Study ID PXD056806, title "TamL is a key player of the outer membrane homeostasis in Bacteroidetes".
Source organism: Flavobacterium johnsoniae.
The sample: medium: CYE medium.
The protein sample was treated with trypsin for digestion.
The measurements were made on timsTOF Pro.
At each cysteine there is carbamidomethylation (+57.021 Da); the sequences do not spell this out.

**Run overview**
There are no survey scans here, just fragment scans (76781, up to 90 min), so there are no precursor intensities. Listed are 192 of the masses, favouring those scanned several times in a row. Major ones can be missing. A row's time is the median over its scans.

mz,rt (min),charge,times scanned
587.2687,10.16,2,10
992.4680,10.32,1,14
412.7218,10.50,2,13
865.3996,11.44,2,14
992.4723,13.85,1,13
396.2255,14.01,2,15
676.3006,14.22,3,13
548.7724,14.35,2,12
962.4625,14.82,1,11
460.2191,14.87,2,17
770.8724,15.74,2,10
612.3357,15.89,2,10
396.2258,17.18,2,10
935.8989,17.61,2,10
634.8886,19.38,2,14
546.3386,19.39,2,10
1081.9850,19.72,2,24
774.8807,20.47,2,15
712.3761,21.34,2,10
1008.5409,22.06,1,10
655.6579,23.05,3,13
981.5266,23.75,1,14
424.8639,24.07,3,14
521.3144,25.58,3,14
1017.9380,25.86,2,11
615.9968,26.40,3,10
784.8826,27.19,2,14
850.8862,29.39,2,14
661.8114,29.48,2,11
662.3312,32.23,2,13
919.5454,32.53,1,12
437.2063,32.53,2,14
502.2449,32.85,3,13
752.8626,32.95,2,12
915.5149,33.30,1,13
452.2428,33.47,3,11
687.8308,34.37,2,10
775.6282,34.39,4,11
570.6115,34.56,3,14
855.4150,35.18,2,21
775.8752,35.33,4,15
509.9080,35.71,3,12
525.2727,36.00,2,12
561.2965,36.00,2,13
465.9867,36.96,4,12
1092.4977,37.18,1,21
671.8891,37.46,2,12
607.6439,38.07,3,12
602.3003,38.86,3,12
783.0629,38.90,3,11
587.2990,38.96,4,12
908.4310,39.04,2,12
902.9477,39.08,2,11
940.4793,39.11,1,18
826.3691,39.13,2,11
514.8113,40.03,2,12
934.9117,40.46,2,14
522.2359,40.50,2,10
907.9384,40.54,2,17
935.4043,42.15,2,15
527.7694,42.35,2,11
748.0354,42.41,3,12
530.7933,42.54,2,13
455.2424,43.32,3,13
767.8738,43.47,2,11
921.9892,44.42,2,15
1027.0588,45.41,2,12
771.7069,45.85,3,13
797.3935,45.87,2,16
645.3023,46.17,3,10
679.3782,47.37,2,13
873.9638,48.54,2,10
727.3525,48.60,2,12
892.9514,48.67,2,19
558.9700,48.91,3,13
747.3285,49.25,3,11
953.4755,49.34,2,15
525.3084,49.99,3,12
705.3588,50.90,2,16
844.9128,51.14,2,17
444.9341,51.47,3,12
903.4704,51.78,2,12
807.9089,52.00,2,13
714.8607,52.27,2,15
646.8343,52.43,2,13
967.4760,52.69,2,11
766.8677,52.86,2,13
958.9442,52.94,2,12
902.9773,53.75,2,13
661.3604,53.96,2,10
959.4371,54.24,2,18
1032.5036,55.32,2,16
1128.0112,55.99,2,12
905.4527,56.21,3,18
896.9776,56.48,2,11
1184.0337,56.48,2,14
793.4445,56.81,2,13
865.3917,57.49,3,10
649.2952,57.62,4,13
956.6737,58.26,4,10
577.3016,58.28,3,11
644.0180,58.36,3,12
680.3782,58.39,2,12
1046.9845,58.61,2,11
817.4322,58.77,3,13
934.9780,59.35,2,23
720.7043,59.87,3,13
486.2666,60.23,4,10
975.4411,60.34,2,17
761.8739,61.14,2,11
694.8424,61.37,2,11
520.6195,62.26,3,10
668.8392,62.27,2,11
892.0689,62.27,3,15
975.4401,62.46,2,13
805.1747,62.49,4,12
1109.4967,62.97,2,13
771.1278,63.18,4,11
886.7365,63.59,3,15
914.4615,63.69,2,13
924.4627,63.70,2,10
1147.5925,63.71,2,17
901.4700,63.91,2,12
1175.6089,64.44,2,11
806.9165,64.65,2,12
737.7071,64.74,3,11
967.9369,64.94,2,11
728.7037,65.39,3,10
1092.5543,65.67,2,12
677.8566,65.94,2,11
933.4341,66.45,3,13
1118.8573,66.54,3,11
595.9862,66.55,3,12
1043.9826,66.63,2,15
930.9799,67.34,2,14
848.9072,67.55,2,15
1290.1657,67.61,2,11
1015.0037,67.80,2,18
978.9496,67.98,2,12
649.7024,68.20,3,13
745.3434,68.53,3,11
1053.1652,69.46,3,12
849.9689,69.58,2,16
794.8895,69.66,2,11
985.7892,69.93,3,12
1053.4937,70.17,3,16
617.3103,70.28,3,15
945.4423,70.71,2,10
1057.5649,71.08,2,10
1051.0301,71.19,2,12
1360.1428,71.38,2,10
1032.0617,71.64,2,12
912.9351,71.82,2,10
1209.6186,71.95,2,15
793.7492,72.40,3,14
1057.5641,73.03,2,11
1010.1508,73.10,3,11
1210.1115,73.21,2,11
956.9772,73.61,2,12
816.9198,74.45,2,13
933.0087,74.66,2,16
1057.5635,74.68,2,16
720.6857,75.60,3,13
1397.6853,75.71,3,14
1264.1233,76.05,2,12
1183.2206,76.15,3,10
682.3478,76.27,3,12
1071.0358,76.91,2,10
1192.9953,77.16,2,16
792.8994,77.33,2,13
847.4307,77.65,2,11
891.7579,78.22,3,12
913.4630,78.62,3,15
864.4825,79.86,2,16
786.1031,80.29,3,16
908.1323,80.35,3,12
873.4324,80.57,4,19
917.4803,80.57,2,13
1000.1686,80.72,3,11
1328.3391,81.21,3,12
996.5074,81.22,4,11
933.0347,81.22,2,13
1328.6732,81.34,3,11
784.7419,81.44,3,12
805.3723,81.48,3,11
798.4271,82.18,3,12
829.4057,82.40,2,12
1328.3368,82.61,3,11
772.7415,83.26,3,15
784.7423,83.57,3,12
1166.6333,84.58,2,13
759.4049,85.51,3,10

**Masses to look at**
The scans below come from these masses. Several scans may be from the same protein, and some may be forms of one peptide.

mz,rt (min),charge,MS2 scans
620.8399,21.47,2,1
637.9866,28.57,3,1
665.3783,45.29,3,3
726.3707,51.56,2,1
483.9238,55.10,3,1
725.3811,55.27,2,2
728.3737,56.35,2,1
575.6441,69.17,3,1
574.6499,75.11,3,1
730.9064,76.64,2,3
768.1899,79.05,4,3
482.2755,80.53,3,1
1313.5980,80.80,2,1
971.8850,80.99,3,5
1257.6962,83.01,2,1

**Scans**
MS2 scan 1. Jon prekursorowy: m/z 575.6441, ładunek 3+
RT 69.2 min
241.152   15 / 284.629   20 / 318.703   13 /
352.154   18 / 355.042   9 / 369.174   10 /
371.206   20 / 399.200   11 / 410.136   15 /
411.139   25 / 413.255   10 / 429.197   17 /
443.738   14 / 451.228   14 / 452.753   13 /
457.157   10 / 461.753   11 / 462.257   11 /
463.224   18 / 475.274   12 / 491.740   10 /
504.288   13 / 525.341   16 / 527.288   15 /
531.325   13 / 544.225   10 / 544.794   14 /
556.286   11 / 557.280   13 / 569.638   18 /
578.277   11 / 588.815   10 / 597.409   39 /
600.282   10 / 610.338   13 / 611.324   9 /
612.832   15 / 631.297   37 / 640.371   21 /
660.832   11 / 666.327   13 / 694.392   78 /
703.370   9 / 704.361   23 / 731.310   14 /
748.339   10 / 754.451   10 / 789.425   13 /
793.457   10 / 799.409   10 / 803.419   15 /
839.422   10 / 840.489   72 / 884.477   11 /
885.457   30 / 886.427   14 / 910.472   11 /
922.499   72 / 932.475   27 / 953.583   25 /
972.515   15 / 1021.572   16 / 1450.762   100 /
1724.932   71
Suggested sequence: FKLDEAVEVYDKLR, very high
Protein: alcohol dehydrogenase (SAMN05444388_11243, A0A1M5TUD4)
Marked peaks: int. LDEA = 429.197, y_7-H2O^2 = 452.753, y_7^2 = 461.753, y_7^2 13C = 462.257, b_4 = 504.288, y_4 = 531.325, precursor-H2O^3 = 569.638, y_10^2 = 611.324, y_5 = 694.392, b_6 = 704.361, y_13^2 = 789.425, y_6 = 793.457, b_7 = 803.419, y_7 = 922.499, b_8 = 932.475, y_8 = 1021.572, precursor = 1724.932

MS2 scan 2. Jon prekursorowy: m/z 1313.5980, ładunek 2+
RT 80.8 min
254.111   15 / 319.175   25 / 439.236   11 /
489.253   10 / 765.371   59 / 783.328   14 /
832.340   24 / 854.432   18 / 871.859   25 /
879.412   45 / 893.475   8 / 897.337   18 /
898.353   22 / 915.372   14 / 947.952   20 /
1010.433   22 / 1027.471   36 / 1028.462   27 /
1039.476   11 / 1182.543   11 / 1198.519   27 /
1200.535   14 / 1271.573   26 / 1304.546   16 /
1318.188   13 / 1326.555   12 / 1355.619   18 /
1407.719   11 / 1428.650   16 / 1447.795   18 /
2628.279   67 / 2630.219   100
Suggested sequence: YEYNMN[Deamidated]VLPFGVSMTNPYWGSR, very low; else YEYNMNVLPFGVSMTNPYWGSR as its M+1 isotope, very low; else YEYN[Deamidated]MNVLPFGVSMTNPYWGSR, very low
The 1 Da shift has two readings: isotope or deamidation.
Protein: alcohol dehydrogenase (SAMN05444388_11243, A0A1M5TUD4), if the peptide is right
Marked peaks (top candidate): y_3 = 319.175, y_6 = 765.371, y_7 = 879.412, b_7-H2O = 897.337, b_7 = 915.372, b_8-H2O = 1010.433, y_10 = 1198.519, b_12 = 1428.650

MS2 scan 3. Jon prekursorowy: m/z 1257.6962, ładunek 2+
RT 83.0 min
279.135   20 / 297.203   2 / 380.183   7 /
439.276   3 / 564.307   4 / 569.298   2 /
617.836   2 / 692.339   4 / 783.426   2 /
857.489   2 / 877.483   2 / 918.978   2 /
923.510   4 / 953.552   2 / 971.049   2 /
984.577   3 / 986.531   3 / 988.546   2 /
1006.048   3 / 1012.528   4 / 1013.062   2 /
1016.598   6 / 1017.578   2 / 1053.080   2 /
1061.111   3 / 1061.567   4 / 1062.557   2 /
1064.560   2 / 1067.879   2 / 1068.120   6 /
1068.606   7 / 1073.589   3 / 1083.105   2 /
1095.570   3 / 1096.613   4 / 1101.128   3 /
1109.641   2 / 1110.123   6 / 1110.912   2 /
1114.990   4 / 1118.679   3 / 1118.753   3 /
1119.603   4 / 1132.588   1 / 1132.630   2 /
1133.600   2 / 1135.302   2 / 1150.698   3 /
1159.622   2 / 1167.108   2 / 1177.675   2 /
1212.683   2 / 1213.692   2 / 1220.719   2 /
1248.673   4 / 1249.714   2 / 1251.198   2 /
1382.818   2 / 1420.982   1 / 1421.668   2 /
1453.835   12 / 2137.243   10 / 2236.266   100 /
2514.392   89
Suggested sequence: LLVPIHDLDPVVAAPLTDAALTPY, moderate
Protein: alcohol dehydrogenase (SAMN05444388_11243, A0A1M5TUD4), if the peptide is right
Marked peaks: y_2 = 279.135, y_3 = 380.183, y_5 = 564.307, int. PLTDAA = 569.298, b_9 = 1016.598, y_10 = 1061.567, b_21^2 = 1068.120, b_22-H2O^2 = 1109.641, y_11 = 1132.588, y_11 13C = 1133.600, b_11 = 1212.683, b_11 13C = 1213.692, precursor-H2O^2 = 1248.673, b_13 = 1382.818, b_14 = 1453.835, b_22 = 2236.266, precursor = 2514.392

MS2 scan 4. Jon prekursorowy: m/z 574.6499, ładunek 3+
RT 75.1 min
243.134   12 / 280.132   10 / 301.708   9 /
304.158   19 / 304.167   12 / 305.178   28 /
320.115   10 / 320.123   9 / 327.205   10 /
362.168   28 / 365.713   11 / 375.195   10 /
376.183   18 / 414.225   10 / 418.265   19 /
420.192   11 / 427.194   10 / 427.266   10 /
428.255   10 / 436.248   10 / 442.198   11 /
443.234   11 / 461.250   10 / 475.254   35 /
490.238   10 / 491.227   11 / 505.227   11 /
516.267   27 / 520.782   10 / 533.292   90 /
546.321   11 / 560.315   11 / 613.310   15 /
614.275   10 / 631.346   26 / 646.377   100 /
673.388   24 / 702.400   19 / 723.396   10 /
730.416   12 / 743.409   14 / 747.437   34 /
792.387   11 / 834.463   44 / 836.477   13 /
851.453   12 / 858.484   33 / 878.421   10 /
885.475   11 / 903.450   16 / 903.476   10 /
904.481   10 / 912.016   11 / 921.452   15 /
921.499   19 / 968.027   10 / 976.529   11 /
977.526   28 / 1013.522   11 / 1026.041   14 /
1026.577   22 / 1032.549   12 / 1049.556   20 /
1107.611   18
Suggested sequence: VVIDFVGASSTIDLGTK, very high
Protein: alcohol dehydrogenase (SAMN05444388_11243, A0A1M5TUD4)
Marked peaks: int. FVG = 304.167, y_3 = 305.178, y_4 = 418.265, y_9^2 = 461.250, int. VIDF = 475.254, y_5-NH3 = 516.267, y_5 = 533.292, y_6 = 646.377, b_6 = 673.388, b_7 = 730.416, y_7 = 747.437, y_8 = 834.463, y_9-H2O = 903.476, y_9-H2O 13C = 904.481, y_9 = 921.499, y_11 = 1049.556

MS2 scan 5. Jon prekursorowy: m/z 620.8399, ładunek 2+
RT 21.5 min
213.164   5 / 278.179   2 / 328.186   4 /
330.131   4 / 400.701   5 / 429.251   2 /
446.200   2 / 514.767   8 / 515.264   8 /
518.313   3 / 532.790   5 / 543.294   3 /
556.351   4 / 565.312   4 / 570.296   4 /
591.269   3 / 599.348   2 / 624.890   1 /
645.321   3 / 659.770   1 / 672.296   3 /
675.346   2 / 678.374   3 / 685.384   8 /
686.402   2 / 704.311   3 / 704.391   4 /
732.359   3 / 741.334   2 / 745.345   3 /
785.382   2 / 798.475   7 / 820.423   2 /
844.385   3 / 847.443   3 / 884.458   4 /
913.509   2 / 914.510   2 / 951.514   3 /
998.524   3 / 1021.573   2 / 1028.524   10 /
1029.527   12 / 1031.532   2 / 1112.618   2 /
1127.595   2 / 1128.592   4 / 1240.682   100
Suggested sequence: IVN[Deamidated]DLEKPSPK, very high
Protein: alcohol dehydrogenase (SAMN05444388_11243, A0A1M5TUD4)
Marked peaks: b_2 = 213.164, b_3 = 328.186, y_9^2 = 514.767, y_9^2 13C = 515.264, y_5 = 556.351, y_6 = 685.384, y_7 = 798.475, y_8 = 913.509, y_8 13C = 914.510, y_9 = 1028.524, y_9 13C = 1029.527, y_10 = 1127.595, precursor = 1240.682

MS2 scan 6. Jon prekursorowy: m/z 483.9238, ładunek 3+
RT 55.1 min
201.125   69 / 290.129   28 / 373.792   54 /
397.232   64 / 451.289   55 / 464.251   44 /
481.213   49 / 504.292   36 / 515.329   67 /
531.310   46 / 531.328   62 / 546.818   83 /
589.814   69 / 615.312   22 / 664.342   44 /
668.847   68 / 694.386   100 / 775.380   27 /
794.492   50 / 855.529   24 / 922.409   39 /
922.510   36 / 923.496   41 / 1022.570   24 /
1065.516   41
Against scan 1, this peptide measures about 275.16 Da lighter. The peaks in common include scan 1's y_4, y_5 and y_7.
Suggested sequence: LDEAVEVYDKLR, high
Protein: alcohol dehydrogenase (SAMN05444388_11243, A0A1M5TUD4)
Marked peaks: a_2 = 201.125, y_6^2 = 397.232, y_4 = 531.328, y_9^2 = 546.818, y_11^2 = 668.847, y_5 = 694.386, y_7 = 922.510

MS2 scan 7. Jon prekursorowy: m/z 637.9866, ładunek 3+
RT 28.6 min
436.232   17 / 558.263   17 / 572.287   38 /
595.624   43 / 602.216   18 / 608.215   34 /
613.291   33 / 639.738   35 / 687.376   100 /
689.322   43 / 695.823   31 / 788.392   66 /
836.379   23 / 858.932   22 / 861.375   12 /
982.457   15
Suggested sequence: GAAHVVNSMDKDAAEQIR, high
Protein: alcohol dehydrogenase (SAMN05444388_11243, A0A1M5TUD4)
Marked peaks: b_5 = 436.232, b_12^2 = 613.291, y_6 = 687.376, y_12^2 = 689.322, y_14^2 = 788.392, b_10 = 982.457

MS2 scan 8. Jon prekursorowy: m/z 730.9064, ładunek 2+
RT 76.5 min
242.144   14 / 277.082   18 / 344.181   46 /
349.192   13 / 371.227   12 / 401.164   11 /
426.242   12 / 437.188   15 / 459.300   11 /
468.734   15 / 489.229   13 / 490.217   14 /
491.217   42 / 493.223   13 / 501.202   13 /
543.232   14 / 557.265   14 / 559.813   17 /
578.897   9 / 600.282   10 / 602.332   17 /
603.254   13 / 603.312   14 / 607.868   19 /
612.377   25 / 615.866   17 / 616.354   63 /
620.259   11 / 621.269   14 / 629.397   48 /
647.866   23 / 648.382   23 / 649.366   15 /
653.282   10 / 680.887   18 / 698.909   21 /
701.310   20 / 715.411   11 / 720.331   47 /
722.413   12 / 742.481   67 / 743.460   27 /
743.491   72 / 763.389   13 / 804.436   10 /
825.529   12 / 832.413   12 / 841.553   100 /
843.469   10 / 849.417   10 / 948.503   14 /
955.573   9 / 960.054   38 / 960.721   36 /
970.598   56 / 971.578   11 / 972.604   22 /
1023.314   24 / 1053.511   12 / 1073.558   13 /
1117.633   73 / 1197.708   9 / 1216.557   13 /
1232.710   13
Suggested sequence: TELM[Oxidation]EVIGLALQK, very high
Protein: alcohol dehydrogenase (SAMN05444388_11243, A0A1M5TUD4)
Marked peaks: b_3 = 344.181, y_3-NH3 = 371.227, y_4 = 459.300, b_4 = 491.217, y_6-NH3 = 612.377, y_11^2 = 615.866, b_5 = 620.259, y_6 = 629.397, precursor-CH4SO^2 = 698.909, b_6-H2O = 701.310, y_7 = 742.481, b_7 = 832.413, y_8 = 841.553, y_9 = 970.598, b_10 = 1073.558, y_10 = 1117.633

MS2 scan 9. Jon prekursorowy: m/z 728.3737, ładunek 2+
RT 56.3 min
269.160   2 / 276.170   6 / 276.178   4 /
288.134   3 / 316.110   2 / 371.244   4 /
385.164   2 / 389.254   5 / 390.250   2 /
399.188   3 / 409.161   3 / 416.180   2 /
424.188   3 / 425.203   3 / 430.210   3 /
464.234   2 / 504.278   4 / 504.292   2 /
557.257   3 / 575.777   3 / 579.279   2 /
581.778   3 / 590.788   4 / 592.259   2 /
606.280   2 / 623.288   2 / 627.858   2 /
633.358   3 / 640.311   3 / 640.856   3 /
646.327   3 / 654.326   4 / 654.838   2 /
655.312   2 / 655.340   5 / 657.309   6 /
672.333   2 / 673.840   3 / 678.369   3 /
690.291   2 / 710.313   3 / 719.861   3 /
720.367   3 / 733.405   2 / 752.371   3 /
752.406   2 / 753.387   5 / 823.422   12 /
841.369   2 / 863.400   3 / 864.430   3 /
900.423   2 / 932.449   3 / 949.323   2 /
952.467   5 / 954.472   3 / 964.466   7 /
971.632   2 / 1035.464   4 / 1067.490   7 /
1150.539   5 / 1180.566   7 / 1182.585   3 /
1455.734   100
Suggested sequence: FKLDEAVEVYDK, very high
Protein: alcohol dehydrogenase (SAMN05444388_11243, A0A1M5TUD4)
Marked peaks: b_2 = 276.170, b_3-H2O = 371.244, b_3 = 389.254, y_3 = 425.203, b_4 = 504.278, y_10-H2O^2 = 581.778, y_10^2 = 590.788, y_11-NH3^2 = 646.327, y_11^2 = 654.838, b_11^2 = 655.312, precursor-NH3^2 = 719.861, precursor-NH3^2 13C = 720.367, y_6 = 752.371, y_7 = 823.422, y_8 = 952.467, y_9 = 1067.490, y_10 = 1180.566, precursor = 1455.734

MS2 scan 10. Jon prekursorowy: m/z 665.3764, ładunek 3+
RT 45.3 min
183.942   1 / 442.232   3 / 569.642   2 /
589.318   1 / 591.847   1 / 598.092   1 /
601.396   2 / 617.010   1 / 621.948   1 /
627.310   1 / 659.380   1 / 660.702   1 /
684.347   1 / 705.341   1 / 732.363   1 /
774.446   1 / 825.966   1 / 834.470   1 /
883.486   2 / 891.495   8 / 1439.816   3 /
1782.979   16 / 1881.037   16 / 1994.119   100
Suggested sequence: IVNDLEKPSPKGDEVLLK, high
Protein: alcohol dehydrogenase (SAMN05444388_11243, A0A1M5TUD4)
Marked peaks: b_4 = 442.232, y_11^2 = 591.847, y_5 = 601.396, precursor-H2O^3 = 659.380, y_15-NH3^2 = 825.966, y_15^2 = 834.470, y_16^2 = 891.495, y_13 = 1439.816, y_17 = 1881.037, precursor = 1994.119

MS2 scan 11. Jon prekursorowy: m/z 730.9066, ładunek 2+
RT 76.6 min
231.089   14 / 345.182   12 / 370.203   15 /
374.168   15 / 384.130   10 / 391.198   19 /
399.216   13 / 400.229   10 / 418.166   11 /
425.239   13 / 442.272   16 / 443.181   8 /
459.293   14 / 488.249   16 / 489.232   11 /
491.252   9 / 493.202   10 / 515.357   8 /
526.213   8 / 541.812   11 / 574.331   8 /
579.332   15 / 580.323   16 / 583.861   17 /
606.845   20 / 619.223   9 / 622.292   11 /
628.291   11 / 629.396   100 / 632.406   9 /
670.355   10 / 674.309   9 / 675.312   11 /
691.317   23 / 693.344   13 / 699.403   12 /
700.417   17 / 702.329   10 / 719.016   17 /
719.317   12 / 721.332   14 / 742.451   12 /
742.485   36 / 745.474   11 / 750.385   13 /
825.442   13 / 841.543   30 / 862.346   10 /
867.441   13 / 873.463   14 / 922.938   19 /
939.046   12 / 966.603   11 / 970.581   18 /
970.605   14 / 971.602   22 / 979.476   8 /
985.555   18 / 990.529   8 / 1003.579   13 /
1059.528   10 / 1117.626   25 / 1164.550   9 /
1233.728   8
Same precursor as scan 8 and at about the same time. Shared peaks include that scan's y_4, y_6, y_7, y_8, y_9 and y_10.
Suggested sequence: TELM[Oxidation]EVIGLALQK, very high
Protein: alcohol dehydrogenase (SAMN05444388_11243, A0A1M5TUD4)
Marked peaks: y_4-NH3 = 442.272, y_4 = 459.293, y_11-H2O^2 = 606.845, y_6 = 629.396, b_6 = 719.317, y_7 = 742.485, y_8 = 841.543, y_9 = 970.605, y_10 = 1117.626

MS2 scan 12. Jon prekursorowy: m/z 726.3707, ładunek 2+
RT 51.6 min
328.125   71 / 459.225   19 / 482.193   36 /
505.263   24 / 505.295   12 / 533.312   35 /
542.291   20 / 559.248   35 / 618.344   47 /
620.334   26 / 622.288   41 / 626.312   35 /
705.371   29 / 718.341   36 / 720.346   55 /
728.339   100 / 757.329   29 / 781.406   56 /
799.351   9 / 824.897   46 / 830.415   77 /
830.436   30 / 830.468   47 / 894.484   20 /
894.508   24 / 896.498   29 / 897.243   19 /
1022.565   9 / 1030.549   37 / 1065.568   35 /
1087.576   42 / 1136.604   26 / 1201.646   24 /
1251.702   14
Suggested sequence: SDINQLYLETQK, very high
Protein: Uncharacterized protein (SAMN05444388_111108, A0A1M5TFI1)
Marked peaks: y_4 = 505.263, y_5 = 618.344, y_6 = 781.406, y_7 = 894.484, y_8 = 1022.565, y_9 = 1136.604

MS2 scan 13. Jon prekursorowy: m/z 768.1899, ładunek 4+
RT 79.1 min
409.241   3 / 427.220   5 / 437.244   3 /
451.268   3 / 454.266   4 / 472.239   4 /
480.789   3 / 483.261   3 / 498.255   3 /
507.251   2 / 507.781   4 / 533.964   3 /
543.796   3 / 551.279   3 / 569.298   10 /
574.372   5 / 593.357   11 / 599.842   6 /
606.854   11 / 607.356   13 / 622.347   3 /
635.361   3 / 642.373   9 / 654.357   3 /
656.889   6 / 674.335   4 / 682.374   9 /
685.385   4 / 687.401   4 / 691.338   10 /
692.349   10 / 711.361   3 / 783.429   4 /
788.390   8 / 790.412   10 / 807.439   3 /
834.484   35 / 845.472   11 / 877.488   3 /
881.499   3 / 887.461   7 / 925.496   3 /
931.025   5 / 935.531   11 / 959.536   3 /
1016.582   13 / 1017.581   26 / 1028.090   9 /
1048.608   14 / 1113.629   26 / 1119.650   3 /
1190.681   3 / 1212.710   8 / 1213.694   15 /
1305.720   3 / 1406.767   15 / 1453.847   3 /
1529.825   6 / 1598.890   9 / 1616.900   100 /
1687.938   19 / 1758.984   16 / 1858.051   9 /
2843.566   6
Suggested sequence: LLVPIHDLDPVVAAPLTDAALTPYSAIKR, very high
Protein: alcohol dehydrogenase (SAMN05444388_11243, A0A1M5TUD4)
Marked peaks: int. PLTD = 427.220, int. PLTDA = 498.255, int. PLTDAA = 569.298, y_5 = 574.372, b_11^2 = 606.854, b_11^2 13C = 607.356, y_20^3 = 685.385, int. PIHDLD = 691.338, y_7 = 834.484, y_24^3 = 845.472, y_8 = 935.531, b_9 = 1016.582, y_9 = 1048.608, b_10 = 1113.629, y_10 = 1119.650, y_11 = 1190.681, b_11 = 1212.710, y_12 = 1305.720, y_13 = 1406.767, b_14 = 1453.847, y_15-H2O = 1598.890, y_15 = 1616.900, y_16 = 1687.938, y_17 = 1758.984, y_18 = 1858.051, y_27 = 2843.566

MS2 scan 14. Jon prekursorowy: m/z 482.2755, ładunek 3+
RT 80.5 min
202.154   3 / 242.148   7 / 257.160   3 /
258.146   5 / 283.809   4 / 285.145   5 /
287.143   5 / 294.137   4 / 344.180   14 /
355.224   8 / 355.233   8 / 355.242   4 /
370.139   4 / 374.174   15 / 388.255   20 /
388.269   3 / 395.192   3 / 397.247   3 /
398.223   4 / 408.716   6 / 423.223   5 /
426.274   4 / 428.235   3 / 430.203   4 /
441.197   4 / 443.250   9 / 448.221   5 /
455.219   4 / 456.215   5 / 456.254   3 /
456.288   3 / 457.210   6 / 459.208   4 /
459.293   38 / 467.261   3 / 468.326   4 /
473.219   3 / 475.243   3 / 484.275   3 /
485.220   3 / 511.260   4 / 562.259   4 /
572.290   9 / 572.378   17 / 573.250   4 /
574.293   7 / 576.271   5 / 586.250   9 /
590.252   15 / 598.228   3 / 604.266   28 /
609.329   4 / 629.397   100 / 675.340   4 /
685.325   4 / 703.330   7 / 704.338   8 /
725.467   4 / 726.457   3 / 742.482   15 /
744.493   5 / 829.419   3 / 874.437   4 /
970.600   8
Relative to scan 8, the neutral mass is about 15.99 Da lighter. Recurring here: scan 8's b_3, y_4, y_6, y_7 and y_9. Shifted by that mass: scan 8's b_5 to 604.266.
Suggested sequence: TELMEVIGLALQK, very high
Protein: alcohol dehydrogenase (SAMN05444388_11243, A0A1M5TUD4)
Marked peaks: int. LQ = 242.148, y_2-H2O = 257.160, y_2-NH3 = 258.146, b_3 = 344.180, int. IGLA = 355.233, int. ELM = 374.174, y_3 = 388.255, int. LALQ = 426.274, b_4-H2O = 457.210, y_4 = 459.293, y_5 = 572.378, a_5 = 576.271, b_5-H2O = 586.250, b_5 = 604.266, y_6 = 629.397, a_6 = 675.340, b_6-H2O = 685.325, b_6 = 703.330, y_7 = 742.482, y_9 = 970.600

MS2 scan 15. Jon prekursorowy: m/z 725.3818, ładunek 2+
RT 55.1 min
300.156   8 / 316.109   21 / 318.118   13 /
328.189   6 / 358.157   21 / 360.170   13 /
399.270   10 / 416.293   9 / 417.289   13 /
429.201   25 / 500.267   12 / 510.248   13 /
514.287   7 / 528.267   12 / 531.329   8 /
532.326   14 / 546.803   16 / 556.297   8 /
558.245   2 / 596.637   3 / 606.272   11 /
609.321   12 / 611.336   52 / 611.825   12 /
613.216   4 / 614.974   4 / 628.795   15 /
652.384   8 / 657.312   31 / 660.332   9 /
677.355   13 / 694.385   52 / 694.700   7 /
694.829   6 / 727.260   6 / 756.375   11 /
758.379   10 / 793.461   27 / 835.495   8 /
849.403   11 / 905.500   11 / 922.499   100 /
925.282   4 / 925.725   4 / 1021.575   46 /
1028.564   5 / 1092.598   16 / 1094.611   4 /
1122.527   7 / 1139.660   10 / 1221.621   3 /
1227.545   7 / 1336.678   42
The same neutral mass as scan 6, in a different charge state and at about the same time. Recurring here: that scan's y_4, y_5 and y_7.
Suggested sequence: LDEAVEVYDKLR, very high
Protein: alcohol dehydrogenase (SAMN05444388_11243, A0A1M5TUD4)
Marked peaks: int. EAV = 300.156, int. VEV = 328.189, b_3 = 358.157, y_3-NH3 = 399.270, y_3 = 416.293, b_4 = 429.201, b_5-H2O = 510.248, b_5 = 528.267, y_4 = 531.329, y_9^2 = 546.803, y_10^2 = 611.336, b_6 = 657.312, y_11-NH3^2 = 660.332, y_5-NH3 = 677.355, y_5 = 694.385, b_7 = 756.375, y_6 = 793.461, y_7 = 922.499, y_8 = 1021.575, y_9 = 1092.598, y_11 = 1336.678

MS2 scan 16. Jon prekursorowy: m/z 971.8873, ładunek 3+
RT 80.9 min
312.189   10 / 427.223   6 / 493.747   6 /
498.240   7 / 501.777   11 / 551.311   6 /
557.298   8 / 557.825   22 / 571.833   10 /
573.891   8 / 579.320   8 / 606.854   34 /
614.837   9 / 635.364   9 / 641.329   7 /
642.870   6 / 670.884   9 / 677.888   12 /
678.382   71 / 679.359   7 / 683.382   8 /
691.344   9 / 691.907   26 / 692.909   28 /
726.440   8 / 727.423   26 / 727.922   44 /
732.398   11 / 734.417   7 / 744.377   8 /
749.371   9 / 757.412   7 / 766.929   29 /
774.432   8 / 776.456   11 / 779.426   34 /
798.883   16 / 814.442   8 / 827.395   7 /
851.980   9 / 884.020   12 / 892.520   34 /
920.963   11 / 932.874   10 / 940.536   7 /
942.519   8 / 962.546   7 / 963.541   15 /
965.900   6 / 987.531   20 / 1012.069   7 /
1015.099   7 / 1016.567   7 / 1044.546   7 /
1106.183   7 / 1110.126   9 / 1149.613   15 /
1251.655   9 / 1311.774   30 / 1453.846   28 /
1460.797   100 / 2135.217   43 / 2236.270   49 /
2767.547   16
Against scan 13, the neutral mass is about 156.09 Da lighter. The peaks in common include that scan's b_9, b_11^2 and b_14. Shifted by that mass: scan 13's y_7 to 678.382 (y_6 here), y_8 to 779.426 (y_7 here), y_9 to 892.520 (y_8 here), y_10 to 963.541 (y_9 here), y_12 to 1149.613 (y_11 here).
Suggested sequence: LLVPIHDLDPVVAAPLTDAALTPYSAIK, high
Protein: alcohol dehydrogenase (SAMN05444388_11243, A0A1M5TUD4)
Marked peaks: int. PLTD = 427.223, b_11^2 = 606.854, y_6 = 678.382, int. PIHDLD = 691.344, b_13^2 = 691.907, b_14^2 = 727.423, b_14^2 13C = 727.922, y_15-H2O^2 = 757.412, y_7 = 779.426, y_8 = 892.520, b_18^2 = 940.536, y_9 = 963.541, b_9 = 1016.567, y_11 = 1149.613, b_12 = 1311.774, b_14 = 1453.846, y_14 = 1460.797, b_21 = 2135.217, b_22 = 2236.270, b_27 = 2767.547

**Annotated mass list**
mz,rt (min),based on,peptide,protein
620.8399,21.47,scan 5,IVN[Deamidated]DLEKPSPK,alcohol dehydrogenase (A0A1M5TUD4)
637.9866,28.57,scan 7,GAAHVVNSMDKDAAEQIR,alcohol dehydrogenase (A0A1M5TUD4)
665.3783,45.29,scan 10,IVNDLEKPSPKGDEVLLK,alcohol dehydrogenase (A0A1M5TUD4)
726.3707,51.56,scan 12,SDINQLYLETQK,Uncharacterized protein (A0A1M5TFI1)
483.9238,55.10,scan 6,LDEAVEVYDKLR,alcohol dehydrogenase (A0A1M5TUD4)
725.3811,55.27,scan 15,LDEAVEVYDKLR,alcohol dehydrogenase (A0A1M5TUD4)
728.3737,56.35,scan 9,FKLDEAVEVYDK,alcohol dehydrogenase (A0A1M5TUD4)
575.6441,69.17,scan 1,FKLDEAVEVYDKLR,alcohol dehydrogenase (A0A1M5TUD4)
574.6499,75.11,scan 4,VVIDFVGASSTIDLGTK,alcohol dehydrogenase (A0A1M5TUD4)
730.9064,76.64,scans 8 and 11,TELM[Oxidation]EVIGLALQK,alcohol dehydrogenase (A0A1M5TUD4)
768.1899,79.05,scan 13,LLVPIHDLDPVVAAPLTDAALTPYSAIKR,alcohol dehydrogenase (A0A1M5TUD4)
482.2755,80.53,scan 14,TELMEVIGLALQK,alcohol dehydrogenase (A0A1M5TUD4)
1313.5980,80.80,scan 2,YEYNMN[Deamidated]VLPFGVSMTNPYWGSR (only a guess),"alcohol dehydrogenase (A0A1M5TUD4), if the peptide is right"
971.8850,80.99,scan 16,LLVPIHDLDPVVAAPLTDAALTPYSAIK,alcohol dehydrogenase (A0A1M5TUD4)
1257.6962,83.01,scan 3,LLVPIHDLDPVVAAPLTDAALTPY (uncertain),"alcohol dehydrogenase (A0A1M5TUD4), if the peptide is right"

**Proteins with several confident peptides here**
- Scans 1, 4, 5, 6, 7, 8, 9, 10, 11, 13, 14, 15 and 16: 10 peptides of alcohol dehydrogenase (SAMN05444388_11243, A0A1M5TUD4). These scans cover residues 14-31, 132-160, 212-229, 239-255, 295-307 and 316-329 of its 341 residues. Scans 2 and 3 may belong here too.